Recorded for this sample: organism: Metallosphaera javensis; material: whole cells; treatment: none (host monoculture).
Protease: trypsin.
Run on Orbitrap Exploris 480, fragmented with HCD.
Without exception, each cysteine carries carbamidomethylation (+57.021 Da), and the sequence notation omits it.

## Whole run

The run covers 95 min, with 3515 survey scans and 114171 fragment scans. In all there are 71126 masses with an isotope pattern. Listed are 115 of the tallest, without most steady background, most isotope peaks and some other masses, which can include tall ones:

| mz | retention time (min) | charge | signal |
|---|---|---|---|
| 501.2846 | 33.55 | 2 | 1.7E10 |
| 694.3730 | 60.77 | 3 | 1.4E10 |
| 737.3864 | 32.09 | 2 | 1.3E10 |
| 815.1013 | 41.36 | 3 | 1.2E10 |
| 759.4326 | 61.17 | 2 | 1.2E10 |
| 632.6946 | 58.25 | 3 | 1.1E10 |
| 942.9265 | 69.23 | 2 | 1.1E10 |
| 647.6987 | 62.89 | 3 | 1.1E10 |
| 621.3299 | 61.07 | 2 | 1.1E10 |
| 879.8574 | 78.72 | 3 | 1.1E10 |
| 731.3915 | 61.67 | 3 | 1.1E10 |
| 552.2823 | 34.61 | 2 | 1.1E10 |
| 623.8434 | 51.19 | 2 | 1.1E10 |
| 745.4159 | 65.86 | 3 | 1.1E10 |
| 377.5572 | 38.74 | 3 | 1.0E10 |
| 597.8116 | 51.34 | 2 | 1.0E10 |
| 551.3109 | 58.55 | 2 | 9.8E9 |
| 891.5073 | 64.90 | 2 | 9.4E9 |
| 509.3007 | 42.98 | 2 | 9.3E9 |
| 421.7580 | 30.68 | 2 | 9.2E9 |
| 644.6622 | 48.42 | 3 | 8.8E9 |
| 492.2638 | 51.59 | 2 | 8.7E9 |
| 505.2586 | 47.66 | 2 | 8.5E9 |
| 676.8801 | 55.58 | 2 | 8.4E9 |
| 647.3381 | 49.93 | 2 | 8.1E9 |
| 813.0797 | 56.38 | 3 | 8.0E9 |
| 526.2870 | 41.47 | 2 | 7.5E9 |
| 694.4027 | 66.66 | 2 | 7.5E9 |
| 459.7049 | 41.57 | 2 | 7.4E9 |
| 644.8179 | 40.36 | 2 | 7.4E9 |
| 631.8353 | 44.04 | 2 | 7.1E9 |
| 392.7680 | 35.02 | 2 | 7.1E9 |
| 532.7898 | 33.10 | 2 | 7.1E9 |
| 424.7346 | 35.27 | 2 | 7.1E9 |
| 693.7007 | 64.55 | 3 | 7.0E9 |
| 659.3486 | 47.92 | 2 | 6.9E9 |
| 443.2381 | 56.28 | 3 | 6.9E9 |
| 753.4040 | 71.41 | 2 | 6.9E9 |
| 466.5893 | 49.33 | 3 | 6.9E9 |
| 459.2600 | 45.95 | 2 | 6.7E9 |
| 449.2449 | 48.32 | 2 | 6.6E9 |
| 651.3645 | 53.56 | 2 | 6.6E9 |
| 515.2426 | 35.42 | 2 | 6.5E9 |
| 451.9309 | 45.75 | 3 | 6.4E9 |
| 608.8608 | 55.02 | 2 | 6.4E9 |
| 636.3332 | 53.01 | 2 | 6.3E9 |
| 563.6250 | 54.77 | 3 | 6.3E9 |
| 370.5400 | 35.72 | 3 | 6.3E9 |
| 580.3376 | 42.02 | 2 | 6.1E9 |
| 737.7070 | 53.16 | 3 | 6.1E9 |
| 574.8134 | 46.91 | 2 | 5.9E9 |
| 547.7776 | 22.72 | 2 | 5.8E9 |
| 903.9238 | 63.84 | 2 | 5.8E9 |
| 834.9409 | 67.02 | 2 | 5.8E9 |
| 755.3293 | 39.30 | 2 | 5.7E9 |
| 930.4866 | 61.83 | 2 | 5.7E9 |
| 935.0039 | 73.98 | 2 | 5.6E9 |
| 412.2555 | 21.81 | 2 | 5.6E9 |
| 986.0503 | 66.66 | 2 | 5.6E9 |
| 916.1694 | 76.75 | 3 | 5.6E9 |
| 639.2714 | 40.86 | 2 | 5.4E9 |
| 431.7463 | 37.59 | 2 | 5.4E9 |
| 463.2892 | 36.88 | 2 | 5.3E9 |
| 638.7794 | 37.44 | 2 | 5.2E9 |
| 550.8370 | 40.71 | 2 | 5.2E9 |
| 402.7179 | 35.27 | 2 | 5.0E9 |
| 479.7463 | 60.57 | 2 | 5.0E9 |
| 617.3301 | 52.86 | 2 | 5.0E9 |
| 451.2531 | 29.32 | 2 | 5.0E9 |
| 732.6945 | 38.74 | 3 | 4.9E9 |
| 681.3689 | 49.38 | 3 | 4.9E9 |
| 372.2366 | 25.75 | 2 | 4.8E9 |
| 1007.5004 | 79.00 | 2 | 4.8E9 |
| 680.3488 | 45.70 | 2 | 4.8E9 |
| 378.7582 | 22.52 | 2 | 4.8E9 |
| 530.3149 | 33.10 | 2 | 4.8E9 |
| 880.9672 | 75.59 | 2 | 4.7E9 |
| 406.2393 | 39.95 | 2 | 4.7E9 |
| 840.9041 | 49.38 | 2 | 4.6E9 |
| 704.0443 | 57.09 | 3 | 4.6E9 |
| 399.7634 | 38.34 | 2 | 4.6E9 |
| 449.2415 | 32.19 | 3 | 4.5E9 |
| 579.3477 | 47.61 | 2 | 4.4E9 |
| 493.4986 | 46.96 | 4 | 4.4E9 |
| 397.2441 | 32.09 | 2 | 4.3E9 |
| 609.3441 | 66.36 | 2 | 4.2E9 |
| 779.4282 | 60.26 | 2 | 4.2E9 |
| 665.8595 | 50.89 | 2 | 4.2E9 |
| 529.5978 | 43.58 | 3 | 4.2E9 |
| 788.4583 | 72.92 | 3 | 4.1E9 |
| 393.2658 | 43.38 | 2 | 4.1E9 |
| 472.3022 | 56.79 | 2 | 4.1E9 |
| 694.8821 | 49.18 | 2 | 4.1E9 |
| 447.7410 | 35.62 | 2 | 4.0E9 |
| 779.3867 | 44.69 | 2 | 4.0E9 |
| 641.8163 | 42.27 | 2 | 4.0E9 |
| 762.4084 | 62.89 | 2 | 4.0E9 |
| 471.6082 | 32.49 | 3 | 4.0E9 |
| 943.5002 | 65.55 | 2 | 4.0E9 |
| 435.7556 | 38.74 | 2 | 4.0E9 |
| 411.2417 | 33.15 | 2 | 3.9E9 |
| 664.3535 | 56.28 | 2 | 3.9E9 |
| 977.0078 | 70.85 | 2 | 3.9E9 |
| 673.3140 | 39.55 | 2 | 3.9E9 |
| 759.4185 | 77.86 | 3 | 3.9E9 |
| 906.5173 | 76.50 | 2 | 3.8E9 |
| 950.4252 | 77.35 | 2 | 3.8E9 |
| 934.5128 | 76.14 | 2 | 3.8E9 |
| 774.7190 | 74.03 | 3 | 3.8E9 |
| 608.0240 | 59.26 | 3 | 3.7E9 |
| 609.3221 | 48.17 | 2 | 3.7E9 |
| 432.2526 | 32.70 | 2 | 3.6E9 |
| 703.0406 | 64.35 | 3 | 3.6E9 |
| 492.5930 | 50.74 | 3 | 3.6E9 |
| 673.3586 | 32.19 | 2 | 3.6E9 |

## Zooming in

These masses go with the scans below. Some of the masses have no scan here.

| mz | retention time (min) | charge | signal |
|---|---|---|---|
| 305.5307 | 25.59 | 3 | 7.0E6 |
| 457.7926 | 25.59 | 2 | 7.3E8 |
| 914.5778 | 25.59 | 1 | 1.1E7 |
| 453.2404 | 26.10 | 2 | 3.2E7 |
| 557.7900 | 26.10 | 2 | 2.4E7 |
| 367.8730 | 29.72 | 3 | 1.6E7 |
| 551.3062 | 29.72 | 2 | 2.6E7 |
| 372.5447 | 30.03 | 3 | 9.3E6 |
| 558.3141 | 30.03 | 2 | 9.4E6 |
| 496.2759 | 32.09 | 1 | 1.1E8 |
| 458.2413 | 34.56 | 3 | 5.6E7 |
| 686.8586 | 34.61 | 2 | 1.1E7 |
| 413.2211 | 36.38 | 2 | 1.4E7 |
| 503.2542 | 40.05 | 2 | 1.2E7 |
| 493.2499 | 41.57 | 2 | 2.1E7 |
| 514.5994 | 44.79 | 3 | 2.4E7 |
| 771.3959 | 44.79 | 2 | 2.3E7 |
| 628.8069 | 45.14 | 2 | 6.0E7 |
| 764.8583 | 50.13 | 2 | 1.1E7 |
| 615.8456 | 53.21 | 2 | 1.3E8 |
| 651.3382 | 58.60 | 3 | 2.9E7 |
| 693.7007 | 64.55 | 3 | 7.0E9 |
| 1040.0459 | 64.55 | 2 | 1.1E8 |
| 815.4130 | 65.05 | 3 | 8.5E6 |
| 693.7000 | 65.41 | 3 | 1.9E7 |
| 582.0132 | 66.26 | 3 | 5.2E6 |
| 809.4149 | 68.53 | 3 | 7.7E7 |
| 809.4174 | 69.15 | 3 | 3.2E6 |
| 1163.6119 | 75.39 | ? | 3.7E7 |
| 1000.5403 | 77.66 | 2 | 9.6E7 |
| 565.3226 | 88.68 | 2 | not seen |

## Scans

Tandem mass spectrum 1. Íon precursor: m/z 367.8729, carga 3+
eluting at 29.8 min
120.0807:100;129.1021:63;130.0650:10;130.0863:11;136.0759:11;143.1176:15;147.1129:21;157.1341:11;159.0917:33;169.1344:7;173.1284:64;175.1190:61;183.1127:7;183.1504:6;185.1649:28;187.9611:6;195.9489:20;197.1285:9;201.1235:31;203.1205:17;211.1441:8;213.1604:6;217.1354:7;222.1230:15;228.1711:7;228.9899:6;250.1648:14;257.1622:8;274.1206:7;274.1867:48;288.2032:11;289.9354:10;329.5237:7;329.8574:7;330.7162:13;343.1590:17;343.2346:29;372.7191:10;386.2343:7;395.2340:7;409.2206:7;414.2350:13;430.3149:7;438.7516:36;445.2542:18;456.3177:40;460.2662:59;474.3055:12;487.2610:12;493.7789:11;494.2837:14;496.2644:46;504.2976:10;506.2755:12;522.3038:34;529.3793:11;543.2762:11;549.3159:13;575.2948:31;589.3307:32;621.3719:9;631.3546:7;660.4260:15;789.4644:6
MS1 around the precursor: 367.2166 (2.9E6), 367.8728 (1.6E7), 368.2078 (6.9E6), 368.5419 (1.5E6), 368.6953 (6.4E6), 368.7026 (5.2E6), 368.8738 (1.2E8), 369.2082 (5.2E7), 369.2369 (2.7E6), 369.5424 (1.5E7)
Proposed peptides:
1. VKGEIDWVR - 98%
Identified fragments: 175.1190: y1, 460.2662: y3, 274.1867: y2, 159.0917: imm W, 575.2948: y4, 222.1230: y3-NH3++, 414.2350: b4, 257.1622: y2-NH3, 211.1441: b2-NH3, 228.1711: b2

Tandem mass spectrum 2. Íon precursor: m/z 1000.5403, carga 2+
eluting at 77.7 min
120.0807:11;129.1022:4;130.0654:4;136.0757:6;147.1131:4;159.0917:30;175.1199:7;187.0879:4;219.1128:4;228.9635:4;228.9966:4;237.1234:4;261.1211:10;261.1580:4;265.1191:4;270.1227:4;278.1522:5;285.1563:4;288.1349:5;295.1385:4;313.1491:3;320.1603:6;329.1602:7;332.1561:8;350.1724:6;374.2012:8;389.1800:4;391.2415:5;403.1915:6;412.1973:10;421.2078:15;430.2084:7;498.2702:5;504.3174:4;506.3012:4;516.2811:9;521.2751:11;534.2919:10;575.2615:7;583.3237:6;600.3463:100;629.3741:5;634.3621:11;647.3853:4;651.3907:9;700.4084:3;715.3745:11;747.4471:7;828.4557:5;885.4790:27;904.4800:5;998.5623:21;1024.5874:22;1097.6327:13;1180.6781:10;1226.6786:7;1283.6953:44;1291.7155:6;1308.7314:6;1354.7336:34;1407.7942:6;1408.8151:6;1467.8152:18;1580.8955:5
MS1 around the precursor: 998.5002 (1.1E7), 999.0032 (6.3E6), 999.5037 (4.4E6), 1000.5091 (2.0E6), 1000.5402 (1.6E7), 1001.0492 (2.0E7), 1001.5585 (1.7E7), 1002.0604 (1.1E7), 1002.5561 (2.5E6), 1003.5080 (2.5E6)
Proposed peptides:
1. AAWTYVQGVPYIFILMK - 99%
Identified fragments: 159.0917: imm W, 1024.5874: y8, 521.2751: int PYIF, 120.0807: imm F, 634.3621: y5-NH3, 412.1973: b4-H2O, 1180.6781: y10, 651.3907: y5, 329.1602: b3, 430.2084: b4, 747.4471: y6-NH3, 575.2615: b5-H2O, 1291.7155: y11-NH3, 1308.7314: y11, 1407.7942: y12, 136.0757: imm Y, 391.2415: y3, 278.1522: y2, 504.3174: y4, 285.1563: int VQG, 147.1131: y1, 129.1022: y1-H2O
Likely interfering peptide: TTFALLAGEVLGIDPNEIK [z=2] - 350.1724: b3, 421.2078: b4, 534.2919: b5, 904.4800: b9, 1580.8955: y15

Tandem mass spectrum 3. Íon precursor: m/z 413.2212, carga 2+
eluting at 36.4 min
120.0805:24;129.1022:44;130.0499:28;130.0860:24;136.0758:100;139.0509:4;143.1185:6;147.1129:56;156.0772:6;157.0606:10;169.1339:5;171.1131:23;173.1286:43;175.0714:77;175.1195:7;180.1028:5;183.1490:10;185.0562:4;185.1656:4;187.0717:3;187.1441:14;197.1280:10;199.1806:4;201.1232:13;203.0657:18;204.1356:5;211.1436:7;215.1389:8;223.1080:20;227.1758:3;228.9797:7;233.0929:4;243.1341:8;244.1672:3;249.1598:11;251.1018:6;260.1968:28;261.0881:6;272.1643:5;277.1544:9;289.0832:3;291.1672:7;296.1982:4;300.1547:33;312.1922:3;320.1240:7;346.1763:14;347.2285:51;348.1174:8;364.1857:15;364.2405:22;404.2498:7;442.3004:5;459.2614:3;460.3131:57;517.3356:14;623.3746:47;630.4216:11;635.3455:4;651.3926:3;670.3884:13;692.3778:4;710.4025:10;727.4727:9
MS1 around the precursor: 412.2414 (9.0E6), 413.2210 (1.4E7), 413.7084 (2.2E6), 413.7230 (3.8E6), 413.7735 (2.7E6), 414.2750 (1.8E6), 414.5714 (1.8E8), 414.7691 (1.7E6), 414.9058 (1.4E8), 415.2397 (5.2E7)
Proposed peptides:
1. DSYLSIK - 65%
2. DSYISIK - 35%
I/L variants: identical fragment masses.
Identified fragments under the best match: 136.0758: imm Y, 175.0714: a2, 460.3131: y4, 147.1129: y1, 347.2285: y3, 623.3746: y5, 129.1022: y1-H2O, 173.1286: int LS-CO, 260.1968: y2, 130.0860: y1-NH3, 223.1080: int SY-CO, 203.0657: b2, 364.1857: int SYL, 346.1763: int SYL-H2O, 201.1232: int LS, 249.1598: int YL-CO, 710.4025: y6, 277.1544: int YL, 348.1174: b3-H2O, 251.1018: int SY, 442.3004: y4-H2O, 185.0562: b2-H2O, 233.0929: int SY-H2O, 312.1922: y5++

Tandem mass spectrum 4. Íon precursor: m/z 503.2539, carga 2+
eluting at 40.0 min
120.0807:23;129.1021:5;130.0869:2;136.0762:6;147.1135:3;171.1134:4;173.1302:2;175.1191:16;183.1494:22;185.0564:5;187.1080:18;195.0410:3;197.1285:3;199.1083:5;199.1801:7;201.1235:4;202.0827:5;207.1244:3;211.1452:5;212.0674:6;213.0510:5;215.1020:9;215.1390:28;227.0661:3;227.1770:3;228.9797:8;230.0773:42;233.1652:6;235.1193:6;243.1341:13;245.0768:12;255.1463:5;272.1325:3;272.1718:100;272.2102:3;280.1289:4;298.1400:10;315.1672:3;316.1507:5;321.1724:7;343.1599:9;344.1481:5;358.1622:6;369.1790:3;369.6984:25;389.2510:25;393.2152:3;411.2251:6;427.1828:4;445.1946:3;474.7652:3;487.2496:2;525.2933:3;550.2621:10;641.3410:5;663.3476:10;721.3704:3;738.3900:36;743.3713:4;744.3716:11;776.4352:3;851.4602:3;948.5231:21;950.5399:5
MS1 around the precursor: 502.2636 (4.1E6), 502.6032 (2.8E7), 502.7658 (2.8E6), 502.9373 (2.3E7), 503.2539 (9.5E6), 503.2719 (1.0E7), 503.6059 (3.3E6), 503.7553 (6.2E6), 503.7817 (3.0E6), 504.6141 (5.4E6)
Proposed peptides:
1. DNLIYDPR - 40%
2. DNLLYDPR - 40%
I/L variants: identical fragment masses.
Identified fragments under the best match: 272.1718: y2, 230.0773: b2, 175.1191: y1, 663.3476: y5, 550.2621: y4, 343.1599: b3, 136.0762: imm Y, 212.0674: b2-H2O, 255.1463: y2-NH3, 213.0510: b2-NH3, 202.0827: a2, 776.4352: y6, 315.1672: a3
Likely interfering peptide: IEDVTPIPHDTIR [z=3] - 243.1341: b2, 358.1622: b3, 389.2510: y3, 641.3410: y5, 738.3900: y6, 948.5231: y8

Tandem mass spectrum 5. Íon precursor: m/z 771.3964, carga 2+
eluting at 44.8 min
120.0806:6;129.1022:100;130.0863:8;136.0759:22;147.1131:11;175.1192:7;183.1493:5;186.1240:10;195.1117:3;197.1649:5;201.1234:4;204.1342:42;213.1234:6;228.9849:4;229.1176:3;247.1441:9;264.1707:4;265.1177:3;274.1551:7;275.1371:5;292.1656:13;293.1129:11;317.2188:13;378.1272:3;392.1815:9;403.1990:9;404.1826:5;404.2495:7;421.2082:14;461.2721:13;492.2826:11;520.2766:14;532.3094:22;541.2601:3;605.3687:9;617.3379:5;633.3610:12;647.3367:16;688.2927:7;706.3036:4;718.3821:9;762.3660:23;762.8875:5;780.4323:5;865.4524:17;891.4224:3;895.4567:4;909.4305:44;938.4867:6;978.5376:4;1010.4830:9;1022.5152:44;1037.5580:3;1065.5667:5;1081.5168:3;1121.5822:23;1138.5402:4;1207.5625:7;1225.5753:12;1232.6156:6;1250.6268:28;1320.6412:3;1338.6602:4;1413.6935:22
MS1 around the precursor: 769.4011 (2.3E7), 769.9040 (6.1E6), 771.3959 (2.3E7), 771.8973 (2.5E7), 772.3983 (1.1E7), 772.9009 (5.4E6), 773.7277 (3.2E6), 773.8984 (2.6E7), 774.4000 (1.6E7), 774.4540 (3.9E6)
Proposed peptides:
1. KYEVLFDDAGSIGK - 99%
Identified fragments: 129.1022: y1-H2O, 1022.5152: y10, 909.4305: y9, 204.1342: y2, 1250.6268: y12, 1121.5822: y11, 762.3660: y8, 1413.6935: y13, 136.0759: imm Y, 532.3094: y6, 647.3367: y7, 421.2082: b3, 520.2766: b4, 317.2188: y3, 461.2721: y5, 292.1656: b2, 633.3610: b5, 1225.5753: b11, 293.1129: int YE, 147.1131: y1, 492.2826: a4, 186.1240: y2-H2O, 1010.4830: b8, 403.1990: b3-H2O, 392.1815: int YEV, 605.3687: a5, 130.0863: y1-NH3, 1207.5625: b11-H2O, 404.2495: y4, 274.1551: b2-H2O, 120.0806: imm F, 1232.6156: y12-H2O, 275.1371: b2-NH3, 762.8875: precursor-NH3++, 780.4323: b6, 404.1826: b3-NH3, 895.4567: b7, 264.1707: a2, 1138.5402: b10, 201.1234: int SI, 1338.6602: b12, 229.1176: int EV, 541.2601: b9++, 378.1272: int FDD, 891.4224: y9-H2O, 265.1177: int YE-CO, 1081.5168: b9, 1320.6412: b12-H2O

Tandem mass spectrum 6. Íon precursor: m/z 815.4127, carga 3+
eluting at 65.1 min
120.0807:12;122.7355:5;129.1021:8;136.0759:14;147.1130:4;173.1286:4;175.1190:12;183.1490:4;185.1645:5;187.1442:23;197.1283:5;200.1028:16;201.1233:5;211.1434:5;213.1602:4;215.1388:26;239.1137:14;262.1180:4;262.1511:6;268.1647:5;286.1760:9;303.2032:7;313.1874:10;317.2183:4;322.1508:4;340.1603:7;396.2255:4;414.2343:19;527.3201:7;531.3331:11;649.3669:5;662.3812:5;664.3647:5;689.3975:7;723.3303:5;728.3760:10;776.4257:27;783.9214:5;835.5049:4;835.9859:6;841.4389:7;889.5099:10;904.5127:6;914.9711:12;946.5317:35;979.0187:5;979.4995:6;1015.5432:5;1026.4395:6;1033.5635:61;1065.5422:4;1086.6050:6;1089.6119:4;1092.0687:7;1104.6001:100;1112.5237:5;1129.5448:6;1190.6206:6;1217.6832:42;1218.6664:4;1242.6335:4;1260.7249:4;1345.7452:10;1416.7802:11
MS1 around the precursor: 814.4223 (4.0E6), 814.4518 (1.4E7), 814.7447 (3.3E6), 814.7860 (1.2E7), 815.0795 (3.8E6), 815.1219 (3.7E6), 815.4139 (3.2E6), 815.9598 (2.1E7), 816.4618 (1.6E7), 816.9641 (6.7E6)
Proposed peptides:
1. ISTATGFHYIVLLDTSGSM[+15.9949]DGLK isolated at M+2 - 50%
Identified fragments: 414.2343: y4-H2O, 136.0759: imm Y, 120.0807: imm F, 1416.7802: b13, 129.1021: y1-H2O, 1190.6206: b11, 1026.4395: y10, 723.3303: y7, 201.1233: b2, 147.1130: y1, 317.2183: y3, 173.1286: a2

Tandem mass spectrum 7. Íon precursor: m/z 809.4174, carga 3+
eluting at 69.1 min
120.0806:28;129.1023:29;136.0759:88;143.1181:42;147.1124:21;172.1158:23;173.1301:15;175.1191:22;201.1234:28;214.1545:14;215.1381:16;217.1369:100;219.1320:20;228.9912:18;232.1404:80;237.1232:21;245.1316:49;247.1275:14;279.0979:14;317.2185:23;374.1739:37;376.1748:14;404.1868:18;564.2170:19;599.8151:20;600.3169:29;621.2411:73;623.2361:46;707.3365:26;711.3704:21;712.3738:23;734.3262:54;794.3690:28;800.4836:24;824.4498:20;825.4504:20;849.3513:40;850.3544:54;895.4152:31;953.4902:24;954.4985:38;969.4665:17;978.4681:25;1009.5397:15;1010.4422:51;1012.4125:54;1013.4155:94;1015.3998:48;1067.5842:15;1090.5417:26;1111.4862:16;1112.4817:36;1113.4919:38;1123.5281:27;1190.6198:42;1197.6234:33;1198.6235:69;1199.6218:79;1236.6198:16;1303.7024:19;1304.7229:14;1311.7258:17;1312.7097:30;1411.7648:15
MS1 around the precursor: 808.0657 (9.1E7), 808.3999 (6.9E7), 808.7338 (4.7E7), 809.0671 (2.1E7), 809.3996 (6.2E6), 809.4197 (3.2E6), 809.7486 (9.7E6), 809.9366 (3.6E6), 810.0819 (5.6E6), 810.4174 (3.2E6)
Proposed peptides:
1. ISTATGFHYIVLLDTSGSMDGLK - 90%
Identified fragments: 136.0759: imm Y, 1010.4422: y10, 1190.6198: b11, 895.4152: y9, 129.1023: y1-H2O, 794.3690: y8, 120.0806: imm F, 201.1234: b2, 1123.5281: y11, 707.3365: y7, 978.4681: b9, 317.2185: y3, 147.1124: y1, 1303.7024: b12, 1236.6198: y12, 173.1301: a2

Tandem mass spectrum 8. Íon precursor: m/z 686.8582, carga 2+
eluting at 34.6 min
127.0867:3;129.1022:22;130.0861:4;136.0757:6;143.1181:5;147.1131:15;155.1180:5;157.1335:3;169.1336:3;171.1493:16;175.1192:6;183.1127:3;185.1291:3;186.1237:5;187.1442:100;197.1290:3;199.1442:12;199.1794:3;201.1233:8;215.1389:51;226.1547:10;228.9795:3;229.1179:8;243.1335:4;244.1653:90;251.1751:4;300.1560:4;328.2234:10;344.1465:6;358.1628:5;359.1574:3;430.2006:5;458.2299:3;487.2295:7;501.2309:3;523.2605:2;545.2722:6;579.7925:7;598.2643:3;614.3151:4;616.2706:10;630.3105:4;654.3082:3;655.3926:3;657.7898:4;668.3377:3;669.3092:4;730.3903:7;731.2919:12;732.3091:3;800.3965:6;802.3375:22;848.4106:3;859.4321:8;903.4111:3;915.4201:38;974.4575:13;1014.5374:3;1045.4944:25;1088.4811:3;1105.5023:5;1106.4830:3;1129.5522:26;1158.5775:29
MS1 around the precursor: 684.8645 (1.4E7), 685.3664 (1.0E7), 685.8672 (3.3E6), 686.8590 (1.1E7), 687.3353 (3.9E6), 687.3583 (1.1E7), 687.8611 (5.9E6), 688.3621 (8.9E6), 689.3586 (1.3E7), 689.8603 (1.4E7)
Proposed peptides:
1. TILADEGKWDPK - 99%
Identified fragments: 187.1442: a2, 244.1653: y2, 215.1389: b2, 1158.5775: y10, 1129.5522: b10, 1045.4944: y9, 129.1022: y1-H2O, 147.1131: y1, 974.4575: y8, 226.1547: y2-H2O, 328.2234: b3, 859.4321: y7, 730.3903: y6, 487.2295: int GKWD, 579.7925: y10++, 545.2722: y4, 186.1237: int GK, 300.1560: int LAD, 130.0861: y1-NH3, 157.1335: int LA-CO, 185.1291: int LA, 197.1290: b2-H2O

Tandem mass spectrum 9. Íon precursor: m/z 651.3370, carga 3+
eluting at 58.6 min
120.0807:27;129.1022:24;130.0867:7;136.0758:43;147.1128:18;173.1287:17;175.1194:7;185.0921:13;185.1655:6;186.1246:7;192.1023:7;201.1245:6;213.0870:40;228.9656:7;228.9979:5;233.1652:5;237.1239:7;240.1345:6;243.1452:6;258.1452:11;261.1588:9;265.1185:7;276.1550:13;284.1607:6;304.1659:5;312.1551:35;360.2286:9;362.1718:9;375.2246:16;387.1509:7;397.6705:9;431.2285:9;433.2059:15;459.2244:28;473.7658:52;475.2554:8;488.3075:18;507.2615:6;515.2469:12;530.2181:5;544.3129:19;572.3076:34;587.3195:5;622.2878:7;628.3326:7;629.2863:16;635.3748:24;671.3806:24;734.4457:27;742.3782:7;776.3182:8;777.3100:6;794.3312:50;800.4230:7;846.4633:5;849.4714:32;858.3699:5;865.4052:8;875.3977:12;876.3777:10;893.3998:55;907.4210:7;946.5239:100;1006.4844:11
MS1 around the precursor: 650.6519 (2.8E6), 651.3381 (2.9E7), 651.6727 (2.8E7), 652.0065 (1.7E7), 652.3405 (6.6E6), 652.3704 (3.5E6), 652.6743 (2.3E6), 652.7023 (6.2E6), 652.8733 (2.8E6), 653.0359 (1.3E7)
Proposed peptides:
1. YTNKDGDVLPDVFLVEK - 99%
Identified fragments: 946.5239: y8, 893.3998: b8, 473.7658: y8++, 794.3312: b7, 136.0758: imm Y, 213.0870: int PD, 312.1551: int PDV, 572.3076: int PDVFL, 849.4714: y7, 459.2244: int PDVF, 120.0807: imm F, 734.4457: y6, 671.3806: int PDVFLV, 129.1022: y1-H2O, 635.3748: y5, 488.3075: y4, 147.1128: y1, 375.2246: y3, 185.0921: int PD-CO, 276.1550: y2, 875.3977: b8-H2O, 1006.4844: b9, 258.1452: y2-H2O, 876.3777: b8-NH3, 360.2286: int VFL, 397.6705: b7++, 362.1718: int DVF, 261.1588: int FL, 776.3182: b7-H2O, 865.4052: a8, 475.2554: int DVFL, 130.0867: y1-NH3, 265.1185: b2, 387.1509: int DGDV, 622.2878: b5, 237.1239: a2, 507.2615: b4, 243.1452: int NK, 777.3100: b7-NH3, 233.1652: int FL-CO

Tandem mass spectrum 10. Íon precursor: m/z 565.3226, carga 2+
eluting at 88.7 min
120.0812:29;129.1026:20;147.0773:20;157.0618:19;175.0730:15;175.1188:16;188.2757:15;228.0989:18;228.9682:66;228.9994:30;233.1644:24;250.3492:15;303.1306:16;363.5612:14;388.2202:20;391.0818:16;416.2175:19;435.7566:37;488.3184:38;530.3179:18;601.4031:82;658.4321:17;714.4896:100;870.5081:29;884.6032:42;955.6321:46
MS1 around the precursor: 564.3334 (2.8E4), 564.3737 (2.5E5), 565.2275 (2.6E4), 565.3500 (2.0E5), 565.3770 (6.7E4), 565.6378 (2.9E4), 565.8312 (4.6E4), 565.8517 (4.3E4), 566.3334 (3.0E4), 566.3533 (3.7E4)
Proposed peptides: unidentified

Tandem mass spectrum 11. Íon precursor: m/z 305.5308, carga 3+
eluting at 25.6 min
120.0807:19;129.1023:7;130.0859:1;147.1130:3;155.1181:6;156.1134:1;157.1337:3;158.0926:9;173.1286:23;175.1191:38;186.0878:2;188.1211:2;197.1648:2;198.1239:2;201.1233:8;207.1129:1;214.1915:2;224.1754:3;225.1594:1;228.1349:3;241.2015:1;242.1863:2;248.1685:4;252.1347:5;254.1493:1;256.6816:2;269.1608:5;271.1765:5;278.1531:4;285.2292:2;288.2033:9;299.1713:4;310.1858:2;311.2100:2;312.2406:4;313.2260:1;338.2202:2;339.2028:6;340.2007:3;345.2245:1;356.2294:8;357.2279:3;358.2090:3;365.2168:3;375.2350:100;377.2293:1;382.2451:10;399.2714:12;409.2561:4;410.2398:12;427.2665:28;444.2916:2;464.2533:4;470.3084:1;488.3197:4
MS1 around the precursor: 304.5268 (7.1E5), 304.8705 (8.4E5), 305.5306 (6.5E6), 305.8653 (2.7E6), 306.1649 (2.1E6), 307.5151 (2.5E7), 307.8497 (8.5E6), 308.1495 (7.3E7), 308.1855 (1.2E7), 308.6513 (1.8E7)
Proposed peptides:
1. KLNAISLR - 99%
Identified fragments: 375.2350: y3, 175.1191: y1, 427.2665: b4, 173.1286: int IS-CO, 399.2714: a4, 410.2398: b4-NH3, 288.2033: y2, 158.0926: y1-NH3, 201.1233: int IS, 356.2294: b3, 339.2028: b3-NH3, 271.1765: y2-NH3, 299.1713: int LNA, 409.2561: b4-H2O, 488.3197: y4, 224.1754: b2-H2O, 358.2090: y3-NH3, 228.1349: int LN, 357.2279: y3-H2O, 188.1211: y3++, 338.2202: b3-H2O, 242.1863: b2, 214.1915: a2, 186.0878: int NA, 225.1594: b2-NH3, 470.3084: y4-H2O

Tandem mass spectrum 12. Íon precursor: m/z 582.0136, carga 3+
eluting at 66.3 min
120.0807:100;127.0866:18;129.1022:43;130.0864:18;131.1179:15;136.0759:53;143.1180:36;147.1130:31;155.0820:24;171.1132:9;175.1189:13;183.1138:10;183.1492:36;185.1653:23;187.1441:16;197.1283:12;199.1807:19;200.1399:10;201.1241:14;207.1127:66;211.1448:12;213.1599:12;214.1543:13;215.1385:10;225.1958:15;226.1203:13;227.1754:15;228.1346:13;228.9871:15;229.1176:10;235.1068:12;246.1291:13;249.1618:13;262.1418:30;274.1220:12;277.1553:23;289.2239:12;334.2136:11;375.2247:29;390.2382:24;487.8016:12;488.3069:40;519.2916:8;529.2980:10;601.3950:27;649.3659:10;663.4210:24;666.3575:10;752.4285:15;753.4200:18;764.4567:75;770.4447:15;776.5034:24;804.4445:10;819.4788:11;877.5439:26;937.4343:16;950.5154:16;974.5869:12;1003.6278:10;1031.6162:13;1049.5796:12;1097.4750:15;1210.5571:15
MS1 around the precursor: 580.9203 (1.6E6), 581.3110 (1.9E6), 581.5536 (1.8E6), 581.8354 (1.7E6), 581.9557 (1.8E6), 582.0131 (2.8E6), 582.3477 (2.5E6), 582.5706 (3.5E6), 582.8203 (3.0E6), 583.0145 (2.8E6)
Proposed peptides:
1. QIKETLGPIYLLLDK - 99%
Identified fragments: 764.4567: y6, 136.0759: imm Y, 129.1022: y1-H2O, 488.3069: y4, 147.1130: y1, 262.1418: y2, 375.2247: y3, 601.3950: y5, 877.5439: y7, 390.2382: int IYL, 753.4200: b7-NH3, 130.0864: y1-NH3, 770.4447: b7, 752.4285: b7-H2O, 1031.6162: y9, 214.1543: a2, 487.8016: y8++, 974.5869: y8

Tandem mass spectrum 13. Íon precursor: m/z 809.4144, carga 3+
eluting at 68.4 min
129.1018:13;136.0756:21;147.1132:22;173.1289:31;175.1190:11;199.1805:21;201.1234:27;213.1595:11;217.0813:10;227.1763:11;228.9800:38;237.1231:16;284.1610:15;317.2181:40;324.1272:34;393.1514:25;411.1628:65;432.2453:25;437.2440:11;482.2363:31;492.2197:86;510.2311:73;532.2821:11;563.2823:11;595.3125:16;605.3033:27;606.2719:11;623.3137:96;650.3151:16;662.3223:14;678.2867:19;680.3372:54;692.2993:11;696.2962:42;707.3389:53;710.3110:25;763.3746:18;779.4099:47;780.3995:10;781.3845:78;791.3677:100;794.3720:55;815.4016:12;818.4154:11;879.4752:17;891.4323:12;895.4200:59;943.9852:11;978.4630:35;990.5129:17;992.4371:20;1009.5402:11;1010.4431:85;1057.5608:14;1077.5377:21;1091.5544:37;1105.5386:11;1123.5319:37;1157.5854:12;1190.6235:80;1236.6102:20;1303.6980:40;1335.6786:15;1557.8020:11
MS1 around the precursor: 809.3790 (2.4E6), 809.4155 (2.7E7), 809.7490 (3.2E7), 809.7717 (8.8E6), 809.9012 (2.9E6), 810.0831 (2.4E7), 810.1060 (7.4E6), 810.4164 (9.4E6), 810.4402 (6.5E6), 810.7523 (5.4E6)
Same precursor as scan 7. Shared peaks include scan 7's y1, y3, y7, y8, y9, y10, y11 and y12.
Proposed peptides:
1. ISTATGFHYIVLLDTSGSMDGLK - 99%
Identified fragments: 1010.4431: y10, 1190.6235: b11, 895.4200: y9, 794.3720: y8, 707.3389: y7, 1303.6980: b12, 317.2181: y3, 1091.5544: b10, 1123.5319: y11, 978.4630: b9, 173.1289: a2, 201.1234: b2, 432.2453: y4, 147.1132: y1, 136.0756: imm Y, 992.4371: y10-H2O, 1236.6102: y12, 650.3151: y6, 284.1610: b3-H2O, 1335.6786: y13, 129.1018: y1-H2O, 815.4016: b8, 563.2823: y5

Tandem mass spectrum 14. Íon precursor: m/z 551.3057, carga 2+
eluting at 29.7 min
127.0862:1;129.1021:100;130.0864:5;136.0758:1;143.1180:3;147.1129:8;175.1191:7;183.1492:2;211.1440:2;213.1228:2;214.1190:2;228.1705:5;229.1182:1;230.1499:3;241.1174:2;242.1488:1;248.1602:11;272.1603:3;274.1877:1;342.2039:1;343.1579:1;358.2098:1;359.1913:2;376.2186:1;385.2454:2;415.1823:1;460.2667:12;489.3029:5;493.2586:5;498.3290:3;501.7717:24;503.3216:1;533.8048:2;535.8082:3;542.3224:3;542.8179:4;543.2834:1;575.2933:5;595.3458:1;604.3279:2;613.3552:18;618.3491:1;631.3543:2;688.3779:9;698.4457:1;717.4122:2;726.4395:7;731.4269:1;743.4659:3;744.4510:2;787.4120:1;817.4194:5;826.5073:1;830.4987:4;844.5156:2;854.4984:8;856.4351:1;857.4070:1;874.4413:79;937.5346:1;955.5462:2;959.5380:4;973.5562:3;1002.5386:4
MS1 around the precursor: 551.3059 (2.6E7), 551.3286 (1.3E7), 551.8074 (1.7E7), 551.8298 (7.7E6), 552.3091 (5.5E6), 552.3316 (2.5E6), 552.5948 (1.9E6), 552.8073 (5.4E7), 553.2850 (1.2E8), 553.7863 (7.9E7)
The same neutral mass as scan 1, at another charge and at about the same time. The peaks in common include scan 1's b2, y1, y2, y3 and y4.
Proposed peptides:
1. VKGEIDWVR - 99%
Identified fragments: 874.4413: y7, 501.7717: y8++, 460.2667: y3, 688.3779: y5, 175.1191: y1, 817.4194: y6, 575.2933: y4, 228.1705: b2, 493.2586: y8-NH3++, 1002.5386: y8, 211.1440: b2-NH3, 857.4070: y7-NH3, 856.4351: y7-H2O, 274.1877: y2, 415.1823: int GEID

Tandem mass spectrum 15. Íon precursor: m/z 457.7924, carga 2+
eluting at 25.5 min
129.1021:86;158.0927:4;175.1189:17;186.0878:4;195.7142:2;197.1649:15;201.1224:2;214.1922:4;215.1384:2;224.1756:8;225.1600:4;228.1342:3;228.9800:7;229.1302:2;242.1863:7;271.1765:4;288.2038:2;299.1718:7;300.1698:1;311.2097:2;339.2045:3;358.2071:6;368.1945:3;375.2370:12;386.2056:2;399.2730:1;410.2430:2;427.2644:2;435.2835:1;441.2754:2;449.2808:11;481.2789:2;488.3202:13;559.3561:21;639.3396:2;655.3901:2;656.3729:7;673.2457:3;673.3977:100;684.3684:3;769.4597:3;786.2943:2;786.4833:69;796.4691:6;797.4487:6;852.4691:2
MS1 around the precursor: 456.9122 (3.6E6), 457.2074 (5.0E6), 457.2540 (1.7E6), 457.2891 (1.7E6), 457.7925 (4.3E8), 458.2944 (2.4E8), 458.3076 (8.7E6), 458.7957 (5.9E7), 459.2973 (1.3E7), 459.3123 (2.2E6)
Same neutral mass as scan 11, in a different charge state and at about the same time. Recurring here: that scan's b2, b4, y1, y2, y3 and y4.
Proposed peptides:
1. KLNAISLR - 99%
Identified fragments: 673.3977: y6, 786.4833: y7, 559.3561: y5, 175.1189: y1, 488.3202: y4, 375.2370: y3, 449.2808: precursor-NH3++, 224.1756: b2-H2O, 656.3729: y6-NH3, 299.1718: int LNA, 242.1863: b2, 358.2071: y3-NH3, 214.1922: a2, 225.1600: b2-NH3, 186.0878: int NA, 271.1765: y2-NH3, 158.0927: y1-NH3, 228.1342: int LN, 339.2045: b3-NH3, 769.4597: y7-NH3, 655.3901: y6-H2O, 427.2644: b4, 201.1224: int IS, 288.2038: y2, 386.2056: int NAIS, 410.2430: b4-NH3, 399.2730: a4

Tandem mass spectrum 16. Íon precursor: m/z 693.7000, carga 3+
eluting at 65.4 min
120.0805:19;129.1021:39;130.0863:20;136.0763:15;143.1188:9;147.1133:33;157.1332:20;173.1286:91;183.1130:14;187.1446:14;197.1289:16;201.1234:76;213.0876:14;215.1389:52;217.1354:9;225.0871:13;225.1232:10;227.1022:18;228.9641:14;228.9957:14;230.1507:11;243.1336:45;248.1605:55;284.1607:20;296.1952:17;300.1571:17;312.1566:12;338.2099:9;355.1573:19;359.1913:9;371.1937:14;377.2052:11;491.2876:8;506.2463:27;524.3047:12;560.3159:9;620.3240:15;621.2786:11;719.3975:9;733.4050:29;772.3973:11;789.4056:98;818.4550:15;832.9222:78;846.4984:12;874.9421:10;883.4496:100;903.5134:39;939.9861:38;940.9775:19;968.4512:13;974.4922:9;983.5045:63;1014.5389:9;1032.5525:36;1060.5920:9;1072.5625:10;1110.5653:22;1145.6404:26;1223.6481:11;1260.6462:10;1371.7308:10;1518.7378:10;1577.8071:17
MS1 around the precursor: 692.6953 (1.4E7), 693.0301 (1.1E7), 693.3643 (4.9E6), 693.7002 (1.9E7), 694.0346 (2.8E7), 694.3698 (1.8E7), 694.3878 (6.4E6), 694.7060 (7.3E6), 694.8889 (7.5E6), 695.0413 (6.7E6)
Proposed peptides:
1. ISITSPEQIK[+14.0157]SFLDEETK - 90%
Identified fragments: 883.4496: y15++, 789.4056: y13++, 173.1286: a2, 832.9222: y14++, 201.1234: b2, 983.5045: y17++, 248.1605: y2, 215.1389: int IT, 129.1021: y1-H2O, 939.9861: y16++, 147.1133: y1, 506.2463: y4, 1110.5653: y9, 130.0863: y1-NH3, 120.0805: imm F, 227.1022: int PE, 296.1952: b3-H2O, 1577.8071: y13, 197.1289: int IT-H2O, 183.1130: b2-H2O, 187.1446: int IT-CO, 371.1937: int EQI, 968.4512: y8, 621.2786: y5, 230.1507: y2-H2O, 377.2052: y3, 1223.6481: y10, 874.9421: y15-NH3++, 359.1913: y3-H2O, 974.4922: y17-H2O++

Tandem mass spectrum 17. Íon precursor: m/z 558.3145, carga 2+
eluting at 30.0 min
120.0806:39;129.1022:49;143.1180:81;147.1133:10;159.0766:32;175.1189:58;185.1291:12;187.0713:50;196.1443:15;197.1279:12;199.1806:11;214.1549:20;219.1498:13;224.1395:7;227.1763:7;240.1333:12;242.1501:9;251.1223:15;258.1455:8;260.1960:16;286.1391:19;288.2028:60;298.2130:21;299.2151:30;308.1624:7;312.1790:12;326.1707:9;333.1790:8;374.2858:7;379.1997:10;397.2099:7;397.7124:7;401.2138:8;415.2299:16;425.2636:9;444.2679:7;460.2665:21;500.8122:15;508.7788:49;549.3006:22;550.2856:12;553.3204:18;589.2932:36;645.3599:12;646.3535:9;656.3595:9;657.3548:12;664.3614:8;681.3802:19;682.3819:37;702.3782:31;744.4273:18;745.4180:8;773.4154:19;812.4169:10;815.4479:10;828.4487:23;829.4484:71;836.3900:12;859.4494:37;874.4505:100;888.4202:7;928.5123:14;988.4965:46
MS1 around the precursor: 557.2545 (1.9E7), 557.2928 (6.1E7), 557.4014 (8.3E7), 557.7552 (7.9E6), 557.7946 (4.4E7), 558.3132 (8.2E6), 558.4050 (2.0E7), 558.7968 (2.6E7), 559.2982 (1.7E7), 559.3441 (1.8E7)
Against scan 14, the neutral mass is about 14.02 Da heavier. The peaks in common include scan 14's y1, y3 and y7. Shifted by that mass, divided by the ion's charge: that scan's y8++ to 508.7788.
Proposed peptides:
1. VK[+14.0157]GEIDWVR - 90%
Identified fragments: 874.4505: y7, 175.1189: y1, 508.7788: y8++, 460.2665: y3, 656.3595: b6

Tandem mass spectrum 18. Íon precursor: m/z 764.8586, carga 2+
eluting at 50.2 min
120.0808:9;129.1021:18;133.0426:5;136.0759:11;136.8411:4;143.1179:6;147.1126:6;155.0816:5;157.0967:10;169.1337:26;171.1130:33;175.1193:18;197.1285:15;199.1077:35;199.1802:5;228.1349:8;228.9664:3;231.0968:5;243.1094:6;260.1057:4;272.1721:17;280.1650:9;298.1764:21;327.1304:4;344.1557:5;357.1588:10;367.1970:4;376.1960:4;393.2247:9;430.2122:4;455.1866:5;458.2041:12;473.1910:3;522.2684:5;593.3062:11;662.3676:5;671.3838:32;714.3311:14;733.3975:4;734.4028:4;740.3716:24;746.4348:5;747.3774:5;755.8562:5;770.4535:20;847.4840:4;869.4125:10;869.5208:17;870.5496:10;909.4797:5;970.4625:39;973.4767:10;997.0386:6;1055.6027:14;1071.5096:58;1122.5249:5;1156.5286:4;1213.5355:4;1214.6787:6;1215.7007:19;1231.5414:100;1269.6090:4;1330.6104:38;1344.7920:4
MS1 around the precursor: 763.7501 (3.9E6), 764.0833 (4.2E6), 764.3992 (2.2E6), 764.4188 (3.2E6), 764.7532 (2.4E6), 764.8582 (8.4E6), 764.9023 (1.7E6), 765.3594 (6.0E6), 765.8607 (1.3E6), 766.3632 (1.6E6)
Proposed peptides:
1. TPVCTTEFAEFAR - 99%
Identified fragments: 1231.5414: y10, 1071.5096: y9, 970.4625: y8, 1330.6104: y11, 199.1077: b2, 171.1130: a2, 169.1337: int PV-CO, 740.3716: y6, 298.1764: b3, 175.1193: y1, 197.1285: int PV, 714.3311: y12++, 458.2041: b4, 593.3062: y5, 869.4125: y7, 357.1588: int PVC, 393.2247: y3, 120.0808: imm F, 280.1650: b3-H2O, 231.0968: int TE, 522.2684: y4, 133.0426: imm C(cam), 755.8562: precursor-H2O++, 376.1960: y3-NH3, 260.1057: int VC, 430.2122: a4, 1213.5355: y10-H2O

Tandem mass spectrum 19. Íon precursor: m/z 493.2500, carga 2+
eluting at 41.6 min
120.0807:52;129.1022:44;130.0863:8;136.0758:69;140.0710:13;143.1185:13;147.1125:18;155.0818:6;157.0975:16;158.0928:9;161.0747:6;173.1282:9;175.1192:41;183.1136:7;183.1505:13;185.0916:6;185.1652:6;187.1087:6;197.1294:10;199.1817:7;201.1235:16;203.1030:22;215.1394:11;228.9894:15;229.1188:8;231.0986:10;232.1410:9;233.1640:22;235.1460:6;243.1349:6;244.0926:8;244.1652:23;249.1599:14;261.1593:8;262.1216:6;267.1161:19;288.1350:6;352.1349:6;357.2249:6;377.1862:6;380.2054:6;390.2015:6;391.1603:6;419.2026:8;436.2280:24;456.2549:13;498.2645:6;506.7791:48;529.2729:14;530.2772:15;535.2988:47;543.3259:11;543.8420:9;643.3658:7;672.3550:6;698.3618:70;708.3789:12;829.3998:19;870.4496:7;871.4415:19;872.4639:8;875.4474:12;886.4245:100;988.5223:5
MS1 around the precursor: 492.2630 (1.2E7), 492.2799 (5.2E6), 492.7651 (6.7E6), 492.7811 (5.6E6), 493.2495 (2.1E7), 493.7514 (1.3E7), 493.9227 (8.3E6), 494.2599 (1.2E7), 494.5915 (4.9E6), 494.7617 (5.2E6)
Proposed peptides:
1. VGMYVNFR - 99%
Identified fragments: 886.4245: y7, 698.3618: y5, 136.0758: imm Y, 120.0807: imm F, 535.2988: y4, 129.1022: a2, 175.1192: y1, 436.2280: y3, 829.3998: y6, 157.0975: b2, 158.0928: y1-NH3, 419.2026: y3-NH3, 352.1349: int GMY, 288.1350: b3

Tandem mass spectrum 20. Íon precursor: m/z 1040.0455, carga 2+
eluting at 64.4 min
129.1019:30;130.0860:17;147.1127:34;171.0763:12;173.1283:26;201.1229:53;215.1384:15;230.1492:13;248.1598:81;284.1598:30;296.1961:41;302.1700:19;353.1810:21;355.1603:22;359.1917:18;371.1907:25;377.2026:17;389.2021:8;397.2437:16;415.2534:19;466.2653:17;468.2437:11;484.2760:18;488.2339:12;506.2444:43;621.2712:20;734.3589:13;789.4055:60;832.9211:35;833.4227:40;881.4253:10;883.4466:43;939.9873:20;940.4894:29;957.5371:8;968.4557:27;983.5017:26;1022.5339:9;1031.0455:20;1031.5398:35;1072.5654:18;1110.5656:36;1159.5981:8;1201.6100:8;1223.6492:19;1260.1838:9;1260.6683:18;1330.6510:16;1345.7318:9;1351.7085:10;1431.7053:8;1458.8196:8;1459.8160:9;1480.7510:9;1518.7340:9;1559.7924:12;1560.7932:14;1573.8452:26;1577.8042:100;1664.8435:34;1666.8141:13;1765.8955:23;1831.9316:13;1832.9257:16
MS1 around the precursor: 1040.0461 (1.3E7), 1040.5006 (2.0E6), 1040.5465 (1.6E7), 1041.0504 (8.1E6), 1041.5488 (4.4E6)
Same neutral mass as scan 16, in a different charge state. Recurring here: that scan's y9, y10, y13, y13++, y14++, y15++, y16++ and y17++.
Proposed peptides:
1. ISITSPEQIK[+14.0157]SFLDEETK - 90%
Identified fragments: 1577.8042: y13, 248.1598: y2, 789.4055: y13++, 201.1229: b2, 883.4466: y15++, 506.2444: y4, 296.1961: b3-H2O, 833.4227: y14++ isotope, 1110.5656: y9, 832.9211: y14++, 1031.5398: precursor-NH3++, 1664.8435: y14, 147.1127: y1, 284.1598: int SIT-H2O, 129.1019: y1-H2O, 940.4894: y16++ isotope, 968.4557: y8, 983.5017: y17++, 173.1283: a2, 1573.8452: b14, 371.1907: int EQI, 1765.8955: y15, 355.1603: int PEQ, 353.1810: int EQI-H2O, 939.9873: y16++, 1031.0455: precursor-H2O++, 621.2712: y5, 415.2534: b4, 302.1700: int SIT, 1223.6492: y10, 359.1917: y3-H2O, 484.2760: b5-H2O, 130.0860: y1-NH3, 377.2026: y3, 397.2437: b4-H2O, 1832.9257: b16 isotope, 215.1384: int IT, 1560.7932: y13-H2O isotope, 734.3589: y6, 1831.9316: b16, 230.1492: y2-H2O, 1559.7924: y13-H2O, 488.2339: y4-H2O, 468.2437: int PEQI, 1351.7085: y11, 881.4253: y7, 1480.7510: y12, 1459.8160: b13 isotope, 1345.7318: b12, 389.2021: int SITS, 1458.8196: b13

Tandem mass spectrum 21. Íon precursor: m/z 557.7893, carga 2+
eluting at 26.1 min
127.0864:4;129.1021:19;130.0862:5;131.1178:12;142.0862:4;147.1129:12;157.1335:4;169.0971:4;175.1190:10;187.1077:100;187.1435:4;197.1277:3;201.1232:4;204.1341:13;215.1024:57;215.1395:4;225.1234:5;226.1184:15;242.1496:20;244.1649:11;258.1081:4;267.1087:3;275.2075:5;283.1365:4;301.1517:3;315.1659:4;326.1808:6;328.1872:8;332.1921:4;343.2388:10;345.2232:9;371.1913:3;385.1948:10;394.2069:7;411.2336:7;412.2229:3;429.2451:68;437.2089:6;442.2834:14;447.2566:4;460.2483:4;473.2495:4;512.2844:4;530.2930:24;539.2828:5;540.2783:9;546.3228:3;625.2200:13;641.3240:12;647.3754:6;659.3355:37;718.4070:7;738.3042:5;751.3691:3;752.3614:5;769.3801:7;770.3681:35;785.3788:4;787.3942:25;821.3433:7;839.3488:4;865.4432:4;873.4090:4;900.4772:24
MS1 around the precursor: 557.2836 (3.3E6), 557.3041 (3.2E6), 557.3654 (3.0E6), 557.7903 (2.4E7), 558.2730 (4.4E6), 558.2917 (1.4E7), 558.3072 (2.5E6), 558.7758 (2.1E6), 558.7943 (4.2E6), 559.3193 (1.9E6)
Proposed peptides:
1. DVLQETPQGK - 99%
Identified fragments: 187.1077: a2, 429.2451: y4, 215.1024: b2, 659.3355: y6, 770.3681: y7-NH3, 787.3942: y7, 530.2930: y5, 900.4772: y8, 242.1496: int LQ, 129.1021: y1-H2O, 226.1184: int PQ, 204.1341: y2, 641.3240: y6-H2O, 147.1129: y1, 385.1948: y7-H2O++, 328.1872: b3, 769.3801: y7-H2O, 411.2336: y4-H2O, 130.0862: y1-NH3, 315.1659: y3-NH3, 258.1081: int QE, 332.1921: y3, 512.2844: y5-H2O, 412.2229: y4-NH3, 371.1913: int LQE

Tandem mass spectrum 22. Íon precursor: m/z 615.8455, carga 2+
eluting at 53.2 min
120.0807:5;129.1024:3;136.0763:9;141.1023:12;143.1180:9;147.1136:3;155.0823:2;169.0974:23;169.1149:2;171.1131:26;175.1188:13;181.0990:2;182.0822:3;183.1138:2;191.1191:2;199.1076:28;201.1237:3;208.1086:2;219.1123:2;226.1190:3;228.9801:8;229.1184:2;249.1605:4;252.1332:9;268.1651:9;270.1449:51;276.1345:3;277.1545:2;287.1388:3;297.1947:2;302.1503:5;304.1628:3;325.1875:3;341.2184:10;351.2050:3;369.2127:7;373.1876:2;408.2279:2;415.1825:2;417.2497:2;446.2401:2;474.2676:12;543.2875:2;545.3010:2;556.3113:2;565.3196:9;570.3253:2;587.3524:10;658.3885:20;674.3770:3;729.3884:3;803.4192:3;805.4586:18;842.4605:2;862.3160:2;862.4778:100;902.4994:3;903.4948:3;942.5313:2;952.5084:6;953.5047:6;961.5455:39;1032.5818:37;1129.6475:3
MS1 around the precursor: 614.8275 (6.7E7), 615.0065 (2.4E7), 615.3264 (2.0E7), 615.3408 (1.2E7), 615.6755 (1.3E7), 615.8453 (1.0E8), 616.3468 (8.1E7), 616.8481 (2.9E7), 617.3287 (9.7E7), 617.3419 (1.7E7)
Proposed peptides:
1. TPAVGFAIGIER - 99%
Identified fragments: 862.4778: y8, 270.1449: b3, 961.5455: y9, 1032.5818: y10, 199.1076: b2, 171.1131: a2, 169.0974: int PA, 658.3885: y6, 805.4586: y7, 175.1188: y1, 474.2676: y4, 141.1023: int PA-CO, 587.3524: y5, 341.2184: a4, 565.3196: y11++, 268.1651: int PAV, 252.1332: b3-H2O, 369.2127: b4, 120.0807: imm F, 325.1875: int PAVG, 1129.6475: y11, 351.2050: b4-H2O, 287.1388: y2-NH3, 276.1345: int GFA, 304.1628: y2, 191.1191: int FA-CO, 417.2497: y3, 181.0990: b2-H2O, 556.3113: y11-H2O++, 219.1123: int FA, 408.2279: b5-H2O, 570.3253: y5-NH3

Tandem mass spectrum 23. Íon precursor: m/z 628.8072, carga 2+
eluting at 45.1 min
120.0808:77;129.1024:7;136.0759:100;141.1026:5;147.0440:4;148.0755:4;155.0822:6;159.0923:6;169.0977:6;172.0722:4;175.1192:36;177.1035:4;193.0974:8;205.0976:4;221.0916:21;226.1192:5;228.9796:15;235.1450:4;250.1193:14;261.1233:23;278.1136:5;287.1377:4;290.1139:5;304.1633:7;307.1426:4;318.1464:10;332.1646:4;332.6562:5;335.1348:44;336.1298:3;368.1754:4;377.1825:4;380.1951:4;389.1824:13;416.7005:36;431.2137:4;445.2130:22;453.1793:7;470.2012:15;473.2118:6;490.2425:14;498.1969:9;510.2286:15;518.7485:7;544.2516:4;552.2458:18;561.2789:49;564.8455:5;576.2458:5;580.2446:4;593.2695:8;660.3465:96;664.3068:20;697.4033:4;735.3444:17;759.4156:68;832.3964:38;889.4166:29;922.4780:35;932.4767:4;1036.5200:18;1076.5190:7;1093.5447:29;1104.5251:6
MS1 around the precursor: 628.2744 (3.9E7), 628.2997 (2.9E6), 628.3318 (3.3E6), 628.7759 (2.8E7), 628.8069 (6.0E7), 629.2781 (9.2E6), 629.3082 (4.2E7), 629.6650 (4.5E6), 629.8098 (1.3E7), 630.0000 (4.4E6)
Proposed peptides:
1. YGNYVVAWER - 99%
Identified fragments: 136.0759: imm Y, 660.3465: y5, 759.4156: y6, 561.2789: y4, 335.1348: b3, 175.1192: y1, 922.4780: y7, 1093.5447: y9, 221.0916: b2, 1036.5200: y8, 470.2012: a4, 250.1193: int NY-CO, 490.2425: y3, 498.1969: b4, 193.0974: a2, 1076.5190: y9-NH3, 304.1633: y2, 473.2118: y3-NH3, 159.0923: imm W, 278.1136: int NY, 580.2446: b5-NH3, 172.0722: int GN, 377.1825: int NYV, 287.1377: y2-NH3, 307.1426: a3, 544.2516: y4-NH3

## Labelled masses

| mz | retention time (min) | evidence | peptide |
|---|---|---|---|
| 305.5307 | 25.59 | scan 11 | KLNAISLR |
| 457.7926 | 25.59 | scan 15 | KLNAISLR |
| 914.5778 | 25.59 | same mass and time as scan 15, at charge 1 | KLNAISLR |
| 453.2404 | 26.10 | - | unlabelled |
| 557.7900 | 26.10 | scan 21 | DVLQETPQGK |
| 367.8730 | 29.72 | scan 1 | VKGEIDWVR |
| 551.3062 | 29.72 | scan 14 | VKGEIDWVR |
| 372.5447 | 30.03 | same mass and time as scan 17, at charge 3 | VK[+14.0157]GEIDWVR |
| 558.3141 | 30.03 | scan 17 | VK[+14.0157]GEIDWVR |
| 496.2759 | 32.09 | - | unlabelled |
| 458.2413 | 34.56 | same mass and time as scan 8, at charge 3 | TILADEGKWDPK |
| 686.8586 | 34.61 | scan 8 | TILADEGKWDPK |
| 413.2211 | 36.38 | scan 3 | DSYLSIK (I or L uncertain) |
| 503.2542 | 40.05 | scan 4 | DNLIYDPR (only a guess) |
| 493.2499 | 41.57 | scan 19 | VGMYVNFR |
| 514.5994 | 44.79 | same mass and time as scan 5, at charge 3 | KYEVLFDDAGSIGK |
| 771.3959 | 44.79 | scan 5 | KYEVLFDDAGSIGK |
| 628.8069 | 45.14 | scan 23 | YGNYVVAWER |
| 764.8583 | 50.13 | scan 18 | TPVCTTEFAEFAR |
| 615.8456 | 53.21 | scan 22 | TPAVGFAIGIER |
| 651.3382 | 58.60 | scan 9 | YTNKDGDVLPDVFLVEK |
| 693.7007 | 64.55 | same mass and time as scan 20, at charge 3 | ISITSPEQIK[+14.0157]SFLDEETK |
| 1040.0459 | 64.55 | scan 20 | ISITSPEQIK[+14.0157]SFLDEETK |
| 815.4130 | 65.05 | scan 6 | ISTATGFHYIVLLDTSGSM[+15.9949]DGLK isolated at M+2 (only a guess) |
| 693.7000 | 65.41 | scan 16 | ISITSPEQIK[+14.0157]SFLDEETK |
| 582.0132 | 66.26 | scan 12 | QIKETLGPIYLLLDK |
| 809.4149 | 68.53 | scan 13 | ISTATGFHYIVLLDTSGSMDGLK |
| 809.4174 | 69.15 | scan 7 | ISTATGFHYIVLLDTSGSMDGLK |
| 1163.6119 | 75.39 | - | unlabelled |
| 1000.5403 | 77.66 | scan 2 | AAWTYVQGVPYIFILMK |
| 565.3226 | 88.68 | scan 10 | unlabelled |